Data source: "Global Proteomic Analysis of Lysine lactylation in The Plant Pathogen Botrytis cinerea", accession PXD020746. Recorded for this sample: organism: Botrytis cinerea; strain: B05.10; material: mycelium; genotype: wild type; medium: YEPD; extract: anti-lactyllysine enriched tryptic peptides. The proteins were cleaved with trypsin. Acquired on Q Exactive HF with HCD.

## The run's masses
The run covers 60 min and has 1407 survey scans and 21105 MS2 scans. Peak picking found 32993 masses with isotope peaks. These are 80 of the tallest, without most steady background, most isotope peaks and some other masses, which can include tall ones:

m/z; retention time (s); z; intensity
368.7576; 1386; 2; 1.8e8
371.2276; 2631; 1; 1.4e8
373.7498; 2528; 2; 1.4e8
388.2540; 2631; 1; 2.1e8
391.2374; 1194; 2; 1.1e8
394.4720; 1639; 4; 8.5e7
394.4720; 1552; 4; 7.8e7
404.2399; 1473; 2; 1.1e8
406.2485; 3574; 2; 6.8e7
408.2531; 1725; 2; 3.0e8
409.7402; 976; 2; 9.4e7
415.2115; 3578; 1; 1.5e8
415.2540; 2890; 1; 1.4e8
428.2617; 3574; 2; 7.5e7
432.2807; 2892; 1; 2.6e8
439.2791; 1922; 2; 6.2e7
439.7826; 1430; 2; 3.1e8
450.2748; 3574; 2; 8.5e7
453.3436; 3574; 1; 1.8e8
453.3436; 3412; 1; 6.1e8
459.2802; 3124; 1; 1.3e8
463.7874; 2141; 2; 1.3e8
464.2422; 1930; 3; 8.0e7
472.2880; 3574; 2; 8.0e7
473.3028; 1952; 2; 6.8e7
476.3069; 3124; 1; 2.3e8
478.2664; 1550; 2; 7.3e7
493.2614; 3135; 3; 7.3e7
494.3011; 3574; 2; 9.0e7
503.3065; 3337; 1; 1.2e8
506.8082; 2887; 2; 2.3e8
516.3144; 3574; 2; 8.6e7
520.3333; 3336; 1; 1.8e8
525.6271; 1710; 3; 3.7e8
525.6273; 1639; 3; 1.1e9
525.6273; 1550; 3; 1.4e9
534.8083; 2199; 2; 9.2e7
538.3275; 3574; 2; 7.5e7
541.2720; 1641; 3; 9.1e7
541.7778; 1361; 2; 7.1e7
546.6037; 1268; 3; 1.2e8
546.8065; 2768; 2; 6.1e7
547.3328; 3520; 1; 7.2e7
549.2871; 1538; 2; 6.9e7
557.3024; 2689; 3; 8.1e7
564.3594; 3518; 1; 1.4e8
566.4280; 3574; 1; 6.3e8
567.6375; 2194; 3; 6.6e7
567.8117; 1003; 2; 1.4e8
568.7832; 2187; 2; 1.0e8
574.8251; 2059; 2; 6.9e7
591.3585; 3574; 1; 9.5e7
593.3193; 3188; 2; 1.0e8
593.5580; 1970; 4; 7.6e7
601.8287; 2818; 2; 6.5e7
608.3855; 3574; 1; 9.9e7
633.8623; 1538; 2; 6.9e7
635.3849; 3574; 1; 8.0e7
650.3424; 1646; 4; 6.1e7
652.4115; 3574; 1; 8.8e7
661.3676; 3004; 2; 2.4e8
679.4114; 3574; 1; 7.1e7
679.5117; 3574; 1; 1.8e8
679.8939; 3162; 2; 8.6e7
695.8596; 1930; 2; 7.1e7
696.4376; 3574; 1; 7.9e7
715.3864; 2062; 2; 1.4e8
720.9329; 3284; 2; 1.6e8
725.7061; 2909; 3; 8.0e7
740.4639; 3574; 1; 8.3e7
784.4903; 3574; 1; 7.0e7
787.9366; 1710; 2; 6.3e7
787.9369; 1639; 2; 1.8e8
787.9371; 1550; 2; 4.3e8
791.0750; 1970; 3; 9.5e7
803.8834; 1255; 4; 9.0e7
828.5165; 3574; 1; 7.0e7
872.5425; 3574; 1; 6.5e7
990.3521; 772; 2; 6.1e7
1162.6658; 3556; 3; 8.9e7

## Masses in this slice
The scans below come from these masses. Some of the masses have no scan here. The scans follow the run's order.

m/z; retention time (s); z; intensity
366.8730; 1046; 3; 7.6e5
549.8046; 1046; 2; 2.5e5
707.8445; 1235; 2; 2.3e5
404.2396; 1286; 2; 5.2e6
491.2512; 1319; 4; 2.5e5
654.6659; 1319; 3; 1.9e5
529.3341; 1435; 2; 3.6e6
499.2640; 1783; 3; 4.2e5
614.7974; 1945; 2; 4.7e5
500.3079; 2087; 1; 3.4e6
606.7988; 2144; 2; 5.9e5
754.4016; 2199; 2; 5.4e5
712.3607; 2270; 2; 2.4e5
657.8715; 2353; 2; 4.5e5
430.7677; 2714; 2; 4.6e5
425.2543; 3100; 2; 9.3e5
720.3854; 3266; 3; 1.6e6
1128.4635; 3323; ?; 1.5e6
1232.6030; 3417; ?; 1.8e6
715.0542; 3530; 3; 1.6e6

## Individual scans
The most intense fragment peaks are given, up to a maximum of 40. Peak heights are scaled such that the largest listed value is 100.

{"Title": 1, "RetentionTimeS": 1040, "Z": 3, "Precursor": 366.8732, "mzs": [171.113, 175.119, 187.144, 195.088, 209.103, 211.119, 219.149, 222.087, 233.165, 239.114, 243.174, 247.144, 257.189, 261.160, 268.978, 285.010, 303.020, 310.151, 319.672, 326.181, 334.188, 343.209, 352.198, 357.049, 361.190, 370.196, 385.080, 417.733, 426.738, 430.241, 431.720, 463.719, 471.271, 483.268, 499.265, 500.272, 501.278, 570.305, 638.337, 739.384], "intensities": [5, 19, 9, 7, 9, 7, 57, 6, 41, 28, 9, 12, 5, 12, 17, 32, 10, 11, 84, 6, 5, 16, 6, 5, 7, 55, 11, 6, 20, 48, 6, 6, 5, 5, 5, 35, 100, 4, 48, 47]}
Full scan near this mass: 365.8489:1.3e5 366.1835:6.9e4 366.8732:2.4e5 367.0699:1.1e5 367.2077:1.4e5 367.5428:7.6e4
Fragment assignments: y(1) +R = 175.119 | y(3) +PA = 343.209 | y(4) +S = 430.241 | y(5) +A = 501.278 | y(6) +H = 638.337 | y(6)²⁺ = 319.672 | y(7) +T = 739.384 | y(7)²⁺ = 370.196 | y(8)²⁺ +I = 426.738 | y(9)²⁺ +F = 500.272 | b(2) +VF = 247.144 | y(3)-NH3 = 326.181 | y(5)-H2O = 483.268 | y(7)-H2O²⁺ = 361.190 | y(8)-H2O²⁺ = 417.733 | a(2) = 219.149 | int HA = 209.103 | int TH-CO = 211.119 | int FI-CO = 233.165 | int TH = 239.114 | int FI = 261.160 | int THA = 310.151 | int ITH-H2O = 334.188 | int ITH = 352.198 | int FITH = 499.265
ID: VFITHASPAR [99%]

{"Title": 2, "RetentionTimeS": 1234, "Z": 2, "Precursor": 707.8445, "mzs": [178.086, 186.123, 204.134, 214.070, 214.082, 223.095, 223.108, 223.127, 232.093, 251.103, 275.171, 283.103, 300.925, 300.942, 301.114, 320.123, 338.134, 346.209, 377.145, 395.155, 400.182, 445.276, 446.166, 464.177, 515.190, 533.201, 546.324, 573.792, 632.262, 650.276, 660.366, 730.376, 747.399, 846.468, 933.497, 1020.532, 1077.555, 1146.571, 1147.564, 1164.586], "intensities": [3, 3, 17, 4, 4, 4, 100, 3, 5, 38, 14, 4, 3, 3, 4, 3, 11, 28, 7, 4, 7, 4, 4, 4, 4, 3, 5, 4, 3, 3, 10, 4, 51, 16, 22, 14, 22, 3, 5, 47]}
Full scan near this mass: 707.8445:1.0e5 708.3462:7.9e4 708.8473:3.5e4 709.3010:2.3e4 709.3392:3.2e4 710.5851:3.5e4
Fragment assignments: y(2) +GK = 204.134 | y(3) +A = 275.171 | y(4) +A = 346.209 | y(5) +V = 445.276 | y(6) +T = 546.324 | y(7) +N = 660.366 | y(8) +S = 747.399 | y(9) +V = 846.468 | y(10) +S = 933.497 | y(11) +S = 1020.532 | y(12) +G = 1077.555 | y(13) +S = 1164.586 | b(2) +SY = 251.103 | b(3) +S = 338.134 | b(4) +G = 395.155 | y(2)-H2O = 186.123 | y(8)-NH3 = 730.376 | y(13)-H2O = 1146.571 | y(13)-NH3 = 1147.564 | y(13)-H2O²⁺ = 573.792 | b(3)-H2O = 320.123 | b(4)-H2O = 377.145 | b(5)-H2O = 464.177 | b(7)-H2O = 650.276 | a(2) = 223.108 | int SGS-H2O = 214.082 | int SGS = 232.093
ID: SYSGSSVSNTVAAGK [99%]

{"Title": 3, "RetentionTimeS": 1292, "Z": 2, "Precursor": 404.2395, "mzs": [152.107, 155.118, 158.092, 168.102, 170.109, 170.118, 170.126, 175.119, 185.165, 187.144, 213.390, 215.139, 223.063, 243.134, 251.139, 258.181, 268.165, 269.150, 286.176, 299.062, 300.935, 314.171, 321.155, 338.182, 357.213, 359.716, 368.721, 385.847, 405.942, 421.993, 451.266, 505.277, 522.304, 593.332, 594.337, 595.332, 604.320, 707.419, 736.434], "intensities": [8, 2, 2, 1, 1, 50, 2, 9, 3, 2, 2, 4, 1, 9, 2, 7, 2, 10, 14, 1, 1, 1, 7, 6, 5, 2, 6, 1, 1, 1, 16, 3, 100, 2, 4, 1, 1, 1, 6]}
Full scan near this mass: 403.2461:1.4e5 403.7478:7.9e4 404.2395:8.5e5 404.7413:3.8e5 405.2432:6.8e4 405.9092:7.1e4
Fragment assignments: y(1) +R = 175.119 | y(2) +Y = 338.182 | y(3) +I = 451.266 | y(4) +A = 522.304 | b(2) +TI = 215.139 | b(3) +A = 286.176 | b(4) +A = 357.213 | y(1)-NH3 = 158.092 | y(2)-NH3 = 321.155 | y(4)-NH3 = 505.277 | b(3)-H2O = 268.165 | a(2) = 187.144 | a(3) = 258.181
ID: TIAAIYR [45%]; else TLAAIYR [45%]

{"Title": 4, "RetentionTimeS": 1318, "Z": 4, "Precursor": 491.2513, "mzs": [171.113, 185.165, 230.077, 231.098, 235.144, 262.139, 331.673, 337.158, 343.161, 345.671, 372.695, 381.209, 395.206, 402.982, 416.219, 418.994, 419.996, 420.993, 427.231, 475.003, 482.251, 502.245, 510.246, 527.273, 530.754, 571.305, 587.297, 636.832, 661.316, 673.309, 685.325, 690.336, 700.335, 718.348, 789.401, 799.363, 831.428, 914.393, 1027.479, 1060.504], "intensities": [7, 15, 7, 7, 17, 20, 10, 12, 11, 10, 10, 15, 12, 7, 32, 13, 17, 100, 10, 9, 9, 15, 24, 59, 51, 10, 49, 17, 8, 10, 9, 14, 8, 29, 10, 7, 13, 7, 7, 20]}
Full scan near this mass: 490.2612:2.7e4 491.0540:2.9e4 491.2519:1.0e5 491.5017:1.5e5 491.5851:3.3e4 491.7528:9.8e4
Fragment assignments: y(2) +DK = 262.139 | y(6) = 718.348 | y(7) +L = 831.428 | y(7)²⁺ = 416.219 | y(9)²⁺ +GD = 502.245 | y(10) +G = 1060.504 | y(10)²⁺ = 530.754 | y(11)²⁺ +L = 587.297 | y(12)²⁺ +V = 636.832 | b(4) = 527.273 | b(5) +Y = 690.336 | b(5)²⁺ = 345.671 | b(6) +V = 789.401 | b(6)²⁺ = 395.206 | y(6)-H2O = 700.335 | b(4)-NH3 = 510.246 | b(5)-NH3 = 673.309 | b(5)-NH3²⁺ = 337.158 | int LG = 171.113 | int GGD = 230.077 | int LGGD = 343.161
ID: KFNHYVLGGDLGNREDK [99%]

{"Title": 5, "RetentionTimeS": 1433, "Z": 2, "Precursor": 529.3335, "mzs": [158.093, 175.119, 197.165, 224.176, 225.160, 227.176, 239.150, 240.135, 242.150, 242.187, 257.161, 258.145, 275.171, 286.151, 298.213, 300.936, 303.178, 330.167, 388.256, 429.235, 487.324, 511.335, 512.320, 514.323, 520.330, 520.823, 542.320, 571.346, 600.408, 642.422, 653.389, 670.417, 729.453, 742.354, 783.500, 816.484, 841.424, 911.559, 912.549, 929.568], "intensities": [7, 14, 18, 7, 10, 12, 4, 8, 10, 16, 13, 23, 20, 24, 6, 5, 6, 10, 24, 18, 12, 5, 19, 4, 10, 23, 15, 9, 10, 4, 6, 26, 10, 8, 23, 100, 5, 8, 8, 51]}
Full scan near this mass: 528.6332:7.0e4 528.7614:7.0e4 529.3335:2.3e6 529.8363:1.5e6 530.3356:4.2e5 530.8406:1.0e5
Fragment assignments: y(2) +QK = 275.171 | y(3) +L = 388.256 | y(4) +V = 487.324 | y(5) +I = 600.408 | y(6) +E = 729.453 | y(7) +S = 816.484 | y(8) +L = 929.568 | b(2) +KL = 242.187 | b(5) +SEI = 571.346 | b(6) +V = 670.417 | b(7) +L = 783.500 | b(8) +Q = 911.559 | y(2)-H2O = 257.161 | y(2)-NH3 = 258.145 | y(8)-NH3 = 912.549 | b(2)-H2O = 224.176 | b(2)-NH3 = 225.160 | b(6)-NH3 = 653.389 | a(6) = 642.422 | p-H2O²⁺ = 520.330 | p-NH3²⁺ = 520.823 | int LQ = 242.150 | int LSE = 330.167 | int SEIV = 429.235
ID: KLSEIVLQK [99%]

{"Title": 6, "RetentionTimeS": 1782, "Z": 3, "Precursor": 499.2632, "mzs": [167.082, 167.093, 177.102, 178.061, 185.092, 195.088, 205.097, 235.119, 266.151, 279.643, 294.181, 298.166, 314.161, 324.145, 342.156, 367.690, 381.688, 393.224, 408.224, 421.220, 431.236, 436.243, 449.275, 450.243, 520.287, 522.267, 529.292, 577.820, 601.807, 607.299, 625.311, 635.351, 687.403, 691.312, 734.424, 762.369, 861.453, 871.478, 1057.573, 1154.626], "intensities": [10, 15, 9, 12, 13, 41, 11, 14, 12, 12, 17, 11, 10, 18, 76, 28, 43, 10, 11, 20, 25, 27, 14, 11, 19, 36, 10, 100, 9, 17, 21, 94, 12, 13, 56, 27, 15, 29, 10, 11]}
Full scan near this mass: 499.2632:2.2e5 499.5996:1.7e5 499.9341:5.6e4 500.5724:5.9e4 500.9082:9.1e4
Fragment assignments: y(2) +FK = 294.181 | y(3) +N = 408.224 | y(4) +N = 522.267 | y(5) +L = 635.351 | y(6) +V = 734.424 | y(7) +H = 871.478 | y(7)²⁺ = 436.243 | y(9) +SV = 1057.573 | y(9)²⁺ = 529.292 | y(10) +P = 1154.626 | y(10)²⁺ = 577.820 | y(11)³⁺ +H = 431.236 | y(12)³⁺ +G = 450.243 | b(2) +FG = 205.097 | b(3) +H = 342.156 | b(6) +PSV = 625.311 | b(7) +H = 762.369 | b(7)²⁺ = 381.688 | b(11)²⁺ = 601.807 | y(9)-H2O²⁺ = 520.287 | b(3)-H2O = 324.145 | b(6)-H2O = 607.299 | a(2) = 177.102 | a(3) = 314.161 | int PS-H2O = 167.082 | int GH-CO = 167.093 | int PS = 185.092 | int GH = 195.088 | int HP = 235.119 | int HPSV = 421.220
ID: FGHPSVHVLNNFK [99%]

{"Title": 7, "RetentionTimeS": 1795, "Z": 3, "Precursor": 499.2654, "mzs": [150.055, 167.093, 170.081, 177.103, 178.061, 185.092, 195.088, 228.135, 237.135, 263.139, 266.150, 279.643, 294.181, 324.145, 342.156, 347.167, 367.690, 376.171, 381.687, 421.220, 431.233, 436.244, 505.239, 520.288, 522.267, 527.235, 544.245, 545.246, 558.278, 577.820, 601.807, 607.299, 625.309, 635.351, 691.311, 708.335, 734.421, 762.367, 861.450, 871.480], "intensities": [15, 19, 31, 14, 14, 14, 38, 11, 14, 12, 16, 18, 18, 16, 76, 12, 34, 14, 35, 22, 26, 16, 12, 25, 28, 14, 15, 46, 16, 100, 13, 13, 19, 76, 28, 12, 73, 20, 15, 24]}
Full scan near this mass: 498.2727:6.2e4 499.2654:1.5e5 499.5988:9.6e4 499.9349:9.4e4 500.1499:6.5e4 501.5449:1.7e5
The same precursor as scan 6 and at about the same time. The peaks in common include that scan's y(2), y(4), y(5), y(6), y(7), y(7)²⁺, y(10)²⁺ and y(11)³⁺.
Fragment assignments: y(2) +FK = 294.181 | y(4) +NN = 522.267 | y(5) +L = 635.351 | y(6) +V = 734.421 | y(7) +H = 871.480 | y(7)²⁺ = 436.244 | y(10)²⁺ +PSV = 577.820 | y(11)³⁺ +H = 431.233 | b(3) +FGH = 342.156 | b(6) +PSV = 625.309 | b(7) +H = 762.367 | b(7)²⁺ = 381.687 | b(11)²⁺ = 601.807 | y(4)-NH3 = 505.239 | y(9)-H2O²⁺ = 520.288 | b(3)-H2O = 324.145 | b(6)-H2O = 607.299 | a(2) = 177.103 | int GH-CO = 167.093 | int PS = 185.092 | int GH = 195.088 | int LN = 228.135 | int VH = 237.135 | int HPSV = 421.220
ID: FGHPSVHVLNNFK [99%]

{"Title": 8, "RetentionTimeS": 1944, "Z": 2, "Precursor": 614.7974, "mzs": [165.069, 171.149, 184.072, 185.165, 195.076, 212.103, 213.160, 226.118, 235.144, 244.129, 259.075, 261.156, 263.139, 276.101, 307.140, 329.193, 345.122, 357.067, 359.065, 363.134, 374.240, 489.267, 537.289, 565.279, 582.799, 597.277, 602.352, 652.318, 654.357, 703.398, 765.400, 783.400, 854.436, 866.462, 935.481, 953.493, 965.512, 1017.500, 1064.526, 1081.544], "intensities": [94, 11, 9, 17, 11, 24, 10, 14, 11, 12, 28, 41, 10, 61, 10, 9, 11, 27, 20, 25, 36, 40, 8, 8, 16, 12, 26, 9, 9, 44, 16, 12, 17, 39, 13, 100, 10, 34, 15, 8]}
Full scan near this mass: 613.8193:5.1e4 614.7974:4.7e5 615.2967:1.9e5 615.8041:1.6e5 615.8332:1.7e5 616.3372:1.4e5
Fragment assignments: y(2) +NK = 261.156 | y(3) +L = 374.240 | y(4) +D = 489.267 | y(5) +L = 602.352 | y(6) +T = 703.398 | y(7) +Y = 866.462 | y(8) +S = 953.493 | y(9) +Q = 1081.544 | b(2) +M(ox)Q = 276.101 | b(3) +S = 363.134 | y(2)-NH3 = 244.129 | y(8)-H2O = 935.481 | y(9)-NH3 = 1064.526 | b(2)-CH4SO = 212.103 | b(2)-NH3 = 259.075 | b(3)-H2O = 345.122 | p-CH4SO²⁺ = 582.799
ID: M(ox)QSYTLDLNK [99%]

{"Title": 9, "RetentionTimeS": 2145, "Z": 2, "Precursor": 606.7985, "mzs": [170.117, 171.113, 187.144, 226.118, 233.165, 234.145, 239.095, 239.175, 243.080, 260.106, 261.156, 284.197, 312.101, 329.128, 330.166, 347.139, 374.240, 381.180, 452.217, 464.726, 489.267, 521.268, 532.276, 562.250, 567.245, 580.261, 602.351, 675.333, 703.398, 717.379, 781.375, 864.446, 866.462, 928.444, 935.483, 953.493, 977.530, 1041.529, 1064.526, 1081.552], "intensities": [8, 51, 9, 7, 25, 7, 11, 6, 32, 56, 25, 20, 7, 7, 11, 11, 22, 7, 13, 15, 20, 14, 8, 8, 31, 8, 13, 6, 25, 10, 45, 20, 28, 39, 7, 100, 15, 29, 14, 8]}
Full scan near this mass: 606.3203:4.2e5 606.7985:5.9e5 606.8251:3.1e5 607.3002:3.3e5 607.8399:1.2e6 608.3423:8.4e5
Compared with scan 8, the neutral mass is about 16.00 Da lighter. Shared peaks include that scan's y(2), y(3), y(4), y(5), y(6), y(7), y(8) and y(9). Moved by the same mass: scan 8's b(2) to 260.106, b(3) to 347.139.
Fragment assignments: y(2) +NK = 261.156 | y(3) +L = 374.240 | y(4) +D = 489.267 | y(5) +L = 602.351 | y(6) +T = 703.398 | y(7) +Y = 866.462 | y(8) +S = 953.493 | y(9) +Q = 1081.552 | b(2) +MQ = 260.106 | b(3) +S = 347.139 | y(8)-H2O = 935.483 | y(9)-NH3 = 1064.526 | y(9)-H2O²⁺ = 532.276 | b(2)-NH3 = 243.080 | b(3)-H2O = 329.128 | int TLD = 330.166
ID: MQSYTLDLNK [99%]

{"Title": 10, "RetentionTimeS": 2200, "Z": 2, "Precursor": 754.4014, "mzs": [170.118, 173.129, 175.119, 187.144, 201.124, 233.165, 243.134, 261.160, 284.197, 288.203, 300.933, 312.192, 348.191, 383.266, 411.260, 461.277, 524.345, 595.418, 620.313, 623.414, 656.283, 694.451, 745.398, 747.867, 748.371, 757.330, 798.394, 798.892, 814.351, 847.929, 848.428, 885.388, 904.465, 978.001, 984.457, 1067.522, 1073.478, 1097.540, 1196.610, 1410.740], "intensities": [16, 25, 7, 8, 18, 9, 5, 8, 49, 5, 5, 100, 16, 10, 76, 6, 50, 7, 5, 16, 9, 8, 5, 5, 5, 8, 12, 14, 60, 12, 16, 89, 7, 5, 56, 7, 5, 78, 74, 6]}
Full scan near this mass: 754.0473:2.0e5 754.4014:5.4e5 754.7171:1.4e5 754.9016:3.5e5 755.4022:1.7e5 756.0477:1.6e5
Fragment assignments: y(1) +R = 175.119 | y(5) = 656.283 | y(6) +T = 757.330 | y(7) +G = 814.351 | y(8) +A = 885.388 | y(9) +V = 984.457 | y(10) +L = 1097.540 | y(11) +V = 1196.610 | y(12) +K(hib) = 1410.740 | b(2) +PK(hib) = 312.192 | b(3) +V = 411.260 | b(4) +L = 524.345 | b(5) +V = 623.414 | b(6) +A = 694.451 | b(9)-H2O²⁺ = 461.277 | a(2) = 284.197 | a(3) = 383.266 | a(5) = 595.418 | p-H2O²⁺ = 745.398
ID: PK(hib)VLVAGTSAYC(cam)R [90%]

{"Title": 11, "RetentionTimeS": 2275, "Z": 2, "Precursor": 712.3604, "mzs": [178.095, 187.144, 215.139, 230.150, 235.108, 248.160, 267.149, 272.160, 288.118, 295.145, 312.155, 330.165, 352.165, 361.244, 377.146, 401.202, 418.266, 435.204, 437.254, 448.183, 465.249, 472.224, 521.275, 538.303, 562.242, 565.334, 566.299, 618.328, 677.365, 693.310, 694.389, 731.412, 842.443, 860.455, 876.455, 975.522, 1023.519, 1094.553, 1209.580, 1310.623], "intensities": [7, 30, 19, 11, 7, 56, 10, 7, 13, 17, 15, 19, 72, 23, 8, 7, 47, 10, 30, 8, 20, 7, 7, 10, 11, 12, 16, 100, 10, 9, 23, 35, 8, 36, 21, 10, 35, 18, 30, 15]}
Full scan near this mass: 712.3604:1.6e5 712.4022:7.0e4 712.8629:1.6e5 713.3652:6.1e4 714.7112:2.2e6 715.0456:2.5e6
Fragment assignments: y(2) +K(hib)K = 361.244 | y(3) +C(cam) = 521.275 | y(4) +P = 618.328 | y(5) +L = 731.412 | y(6) +E = 860.455 | y(7) +Y = 1023.519 | y(8) +A = 1094.553 | y(9) +D = 1209.580 | y(10) +T = 1310.623 | b(2) +IT = 215.139 | b(3) +D = 330.165 | b(4) +A = 401.202 | b(6) +YE = 693.310 | y(6)-H2O = 842.443 | b(3)-H2O = 312.155 | a(2) = 187.144 | int AY = 235.108 | int TDA = 288.118 | int PC(cam)K(hib) = 472.224
ID: ITDAYELPC(cam)K(hib)K [80%]; else ITDAYELPC(cam)KK(hib) [10%]

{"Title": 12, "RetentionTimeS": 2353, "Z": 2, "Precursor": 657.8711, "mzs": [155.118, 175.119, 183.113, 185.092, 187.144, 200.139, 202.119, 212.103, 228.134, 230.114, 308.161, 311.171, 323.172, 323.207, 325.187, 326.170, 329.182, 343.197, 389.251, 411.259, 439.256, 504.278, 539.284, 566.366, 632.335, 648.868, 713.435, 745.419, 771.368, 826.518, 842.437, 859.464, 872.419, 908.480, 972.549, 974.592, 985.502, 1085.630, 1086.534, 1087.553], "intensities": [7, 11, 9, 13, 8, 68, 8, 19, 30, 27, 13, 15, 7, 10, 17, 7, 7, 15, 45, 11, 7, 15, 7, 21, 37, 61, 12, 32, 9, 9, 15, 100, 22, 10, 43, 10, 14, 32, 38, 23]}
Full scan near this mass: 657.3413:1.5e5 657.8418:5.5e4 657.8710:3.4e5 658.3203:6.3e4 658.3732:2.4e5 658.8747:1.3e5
Fragment assignments: y(1) +R = 175.119 | y(2) +K(hib) = 389.251 | y(3) +D = 504.278 | y(4) +Q = 632.335 | y(5) +L = 745.419 | y(6) +N = 859.464 | y(7) +I = 972.549 | y(8) +L = 1085.630 | b(2) +QT = 230.114 | b(3) +L = 343.197 | y(6)-NH3 = 842.437 | b(2)-H2O = 212.103 | b(3)-H2O = 325.187 | b(3)-NH3 = 326.170 | b(4)-NH3 = 439.256 | b(8)-H2O = 908.480 | a(2) = 202.119 | p-H2O²⁺ = 648.868 | int IN-CO = 200.139 | int IN = 228.134
ID: QTLINLQDK(hib)R [90%]

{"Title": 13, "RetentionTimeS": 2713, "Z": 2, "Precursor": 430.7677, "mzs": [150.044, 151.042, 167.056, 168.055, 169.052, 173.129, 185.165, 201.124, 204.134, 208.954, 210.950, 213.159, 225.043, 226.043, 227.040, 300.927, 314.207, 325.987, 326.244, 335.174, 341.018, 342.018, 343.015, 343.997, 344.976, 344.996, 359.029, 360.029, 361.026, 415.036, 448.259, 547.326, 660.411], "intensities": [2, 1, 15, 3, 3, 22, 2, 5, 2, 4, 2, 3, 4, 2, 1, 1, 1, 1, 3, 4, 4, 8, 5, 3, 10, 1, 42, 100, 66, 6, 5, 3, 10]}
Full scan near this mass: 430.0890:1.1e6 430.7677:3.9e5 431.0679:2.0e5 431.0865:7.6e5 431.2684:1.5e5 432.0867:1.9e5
Fragment assignments: y(2) +GK = 204.134 | y(3) +M = 335.174 | y(4) +L = 448.259 | y(5) +V = 547.326 | y(6) +L = 660.411 | b(2) +SI = 201.124 | b(3) +L = 314.207 | a(2) = 173.129
ID: SILVLMGK [85%]; else something unlisted [15%]

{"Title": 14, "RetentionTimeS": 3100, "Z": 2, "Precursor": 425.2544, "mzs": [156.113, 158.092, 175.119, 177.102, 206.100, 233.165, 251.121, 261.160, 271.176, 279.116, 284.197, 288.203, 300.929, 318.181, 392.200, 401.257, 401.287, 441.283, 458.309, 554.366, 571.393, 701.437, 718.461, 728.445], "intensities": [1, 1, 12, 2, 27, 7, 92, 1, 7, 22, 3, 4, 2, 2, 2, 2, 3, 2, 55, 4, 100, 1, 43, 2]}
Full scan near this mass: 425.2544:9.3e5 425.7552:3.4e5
Fragment assignments: y(1) +R = 175.119 | y(2) +L = 288.203 | y(3) +I = 401.287 | y(4) +G = 458.309 | y(5) +L = 571.393 | y(6) +F = 718.461 | b(2) +MF = 279.116 | b(3) +L = 392.200 | y(1)-NH3 = 158.092 | y(2)-NH3 = 271.176 | y(4)-NH3 = 441.283 | y(5)-NH3 = 554.366 | y(6)-NH3 = 701.437 | a(2) = 251.121 | int FL-CO = 233.165 | int FL = 261.160 | int LGI = 284.197 | int FLG = 318.181
ID: MFLGILR [50%]; else MFLGLIR [50%]

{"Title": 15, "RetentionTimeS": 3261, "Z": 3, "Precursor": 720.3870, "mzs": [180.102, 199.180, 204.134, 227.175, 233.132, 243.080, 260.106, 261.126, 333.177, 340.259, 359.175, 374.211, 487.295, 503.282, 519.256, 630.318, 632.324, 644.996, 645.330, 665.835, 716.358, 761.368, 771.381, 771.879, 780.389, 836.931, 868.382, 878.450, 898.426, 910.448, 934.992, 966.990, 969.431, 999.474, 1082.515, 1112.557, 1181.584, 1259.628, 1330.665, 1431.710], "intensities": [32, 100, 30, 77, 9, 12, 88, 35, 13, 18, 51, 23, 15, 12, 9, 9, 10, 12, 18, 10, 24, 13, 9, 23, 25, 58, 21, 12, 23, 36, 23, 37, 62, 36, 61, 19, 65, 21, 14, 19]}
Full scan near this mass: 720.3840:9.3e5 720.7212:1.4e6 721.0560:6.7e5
Fragment assignments: y(2) +GK = 204.134 | y(3) +E = 333.177 | y(5) +GL = 503.282 | y(6) +E = 632.324 | y(7) +E = 761.368 | y(8) +H = 898.426 | y(9) +T = 999.474 | y(10) +I = 1112.557 | y(11) +F = 1259.628 | y(11)²⁺ = 630.318 | y(12) +A = 1330.665 | y(12)²⁺ = 665.835 | y(13) +T = 1431.710 | y(13)²⁺ = 716.358 | y(14)²⁺ +Q = 780.389 | y(15)²⁺ +L = 836.931 | y(16)²⁺ +M(ox) = 910.448 | y(17)²⁺ +L = 966.990 | y(17)³⁺ = 644.996 | b(2) +IL = 227.175 | b(3) +L = 340.259 | b(4) +M(ox) = 487.295 | y(14)-H2O²⁺ = 771.381 | y(14)-NH3²⁺ = 771.879 | y(16)-CH4SO²⁺ = 878.450 | y(17)-CH4SO²⁺ = 934.992 | a(2) = 199.180 | int LM(ox)-CO = 233.132 | int LM(ox) = 261.126 | int LLM(ox) = 374.211 | y(17)³⁺ M+1 = 645.330
ID: ILLM(ox)LQTAFITHEEGLEGK [99%]
Another precursor seems to contribute: MQVITFSDWADK, 2+, precursor 720.84. Ions: b(2) = 260.106 | b(3) = 359.175 | y(4) = 519.256 | y(7) = 868.382 | y(8) = 969.431 | y(9) = 1082.515 | y(10) = 1181.584

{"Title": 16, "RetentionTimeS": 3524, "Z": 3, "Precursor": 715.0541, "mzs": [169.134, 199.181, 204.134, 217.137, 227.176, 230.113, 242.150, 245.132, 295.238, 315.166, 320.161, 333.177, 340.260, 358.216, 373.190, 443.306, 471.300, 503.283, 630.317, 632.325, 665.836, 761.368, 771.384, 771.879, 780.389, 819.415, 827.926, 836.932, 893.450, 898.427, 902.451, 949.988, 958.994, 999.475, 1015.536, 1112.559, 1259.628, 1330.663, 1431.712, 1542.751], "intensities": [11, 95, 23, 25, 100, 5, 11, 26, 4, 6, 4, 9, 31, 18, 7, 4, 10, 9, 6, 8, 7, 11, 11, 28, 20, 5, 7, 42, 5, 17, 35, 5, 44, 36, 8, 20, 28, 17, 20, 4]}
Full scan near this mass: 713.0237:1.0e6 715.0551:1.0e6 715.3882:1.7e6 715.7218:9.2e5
Against scan 15, the neutral mass is about 16.00 Da lighter. The peaks in common include scan 15's y(10), y(11), y(11)²⁺, y(12), y(12)²⁺, y(13), y(14)²⁺ and y(15)²⁺. Shifted by that mass, divided by the ion's charge: that scan's b(4) to 471.300, y(16)²⁺ to 902.451, y(17)²⁺ to 958.994.
Fragment assignments: y(2) +GK = 204.134 | y(3) +E = 333.177 | y(5) +GL = 503.283 | y(6) +E = 632.325 | y(7) +E = 761.368 | y(8) +H = 898.427 | y(9) +T = 999.475 | y(10) +I = 1112.559 | y(11) +F = 1259.628 | y(11)²⁺ = 630.317 | y(12) +A = 1330.663 | y(12)²⁺ = 665.836 | y(13) +T = 1431.712 | y(14)²⁺ +Q = 780.389 | y(15)²⁺ +L = 836.932 | y(16)²⁺ +M = 902.451 | y(17)²⁺ +L = 958.994 | y(18)²⁺ +L = 1015.536 | b(2) +IL = 227.176 | b(3) +L = 340.260 | b(4) +M = 471.300 | y(3)-H2O = 315.166 | y(14)-NH3 = 1542.751 | y(14)-H2O²⁺ = 771.384 | y(14)-NH3²⁺ = 771.879 | y(15)-H2O²⁺ = 827.926 | y(16)-H2O²⁺ = 893.450 | y(17)-H2O²⁺ = 949.988 | a(2) = 199.181 | a(4) = 443.306 | int LM-CO = 217.137 | int QT = 230.113 | int LQ = 242.150 | int LM = 245.132 | int TAF = 320.161 | int LLM = 358.216 | int MLQ = 373.190
ID: ILLMLQTAFITHEEGLEGK [99%]

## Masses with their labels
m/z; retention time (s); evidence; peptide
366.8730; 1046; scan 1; VFITHASPAR
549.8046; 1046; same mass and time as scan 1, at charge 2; VFITHASPAR
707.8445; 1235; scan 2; SYSGSSVSNTVAAGK
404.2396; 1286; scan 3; TIAAIYR (I or L uncertain)
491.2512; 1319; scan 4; KFNHYVLGGDLGNREDK
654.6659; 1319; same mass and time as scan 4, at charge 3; KFNHYVLGGDLGNREDK
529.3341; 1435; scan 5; KLSEIVLQK
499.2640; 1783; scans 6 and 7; FGHPSVHVLNNFK
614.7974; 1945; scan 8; M(ox)QSYTLDLNK
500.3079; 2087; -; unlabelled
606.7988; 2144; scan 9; MQSYTLDLNK
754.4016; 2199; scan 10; PK(hib)VLVAGTSAYC(cam)R
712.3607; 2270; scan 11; ITDAYELPC(cam)K(hib)K (site uncertain)
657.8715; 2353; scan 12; QTLINLQDK(hib)R
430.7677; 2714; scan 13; SILVLMGK
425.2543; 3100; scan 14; MFLGILR (I or L uncertain)
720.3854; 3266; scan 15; ILLM(ox)LQTAFITHEEGLEGK
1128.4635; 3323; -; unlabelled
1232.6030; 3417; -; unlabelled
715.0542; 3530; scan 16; ILLMLQTAFITHEEGLEGK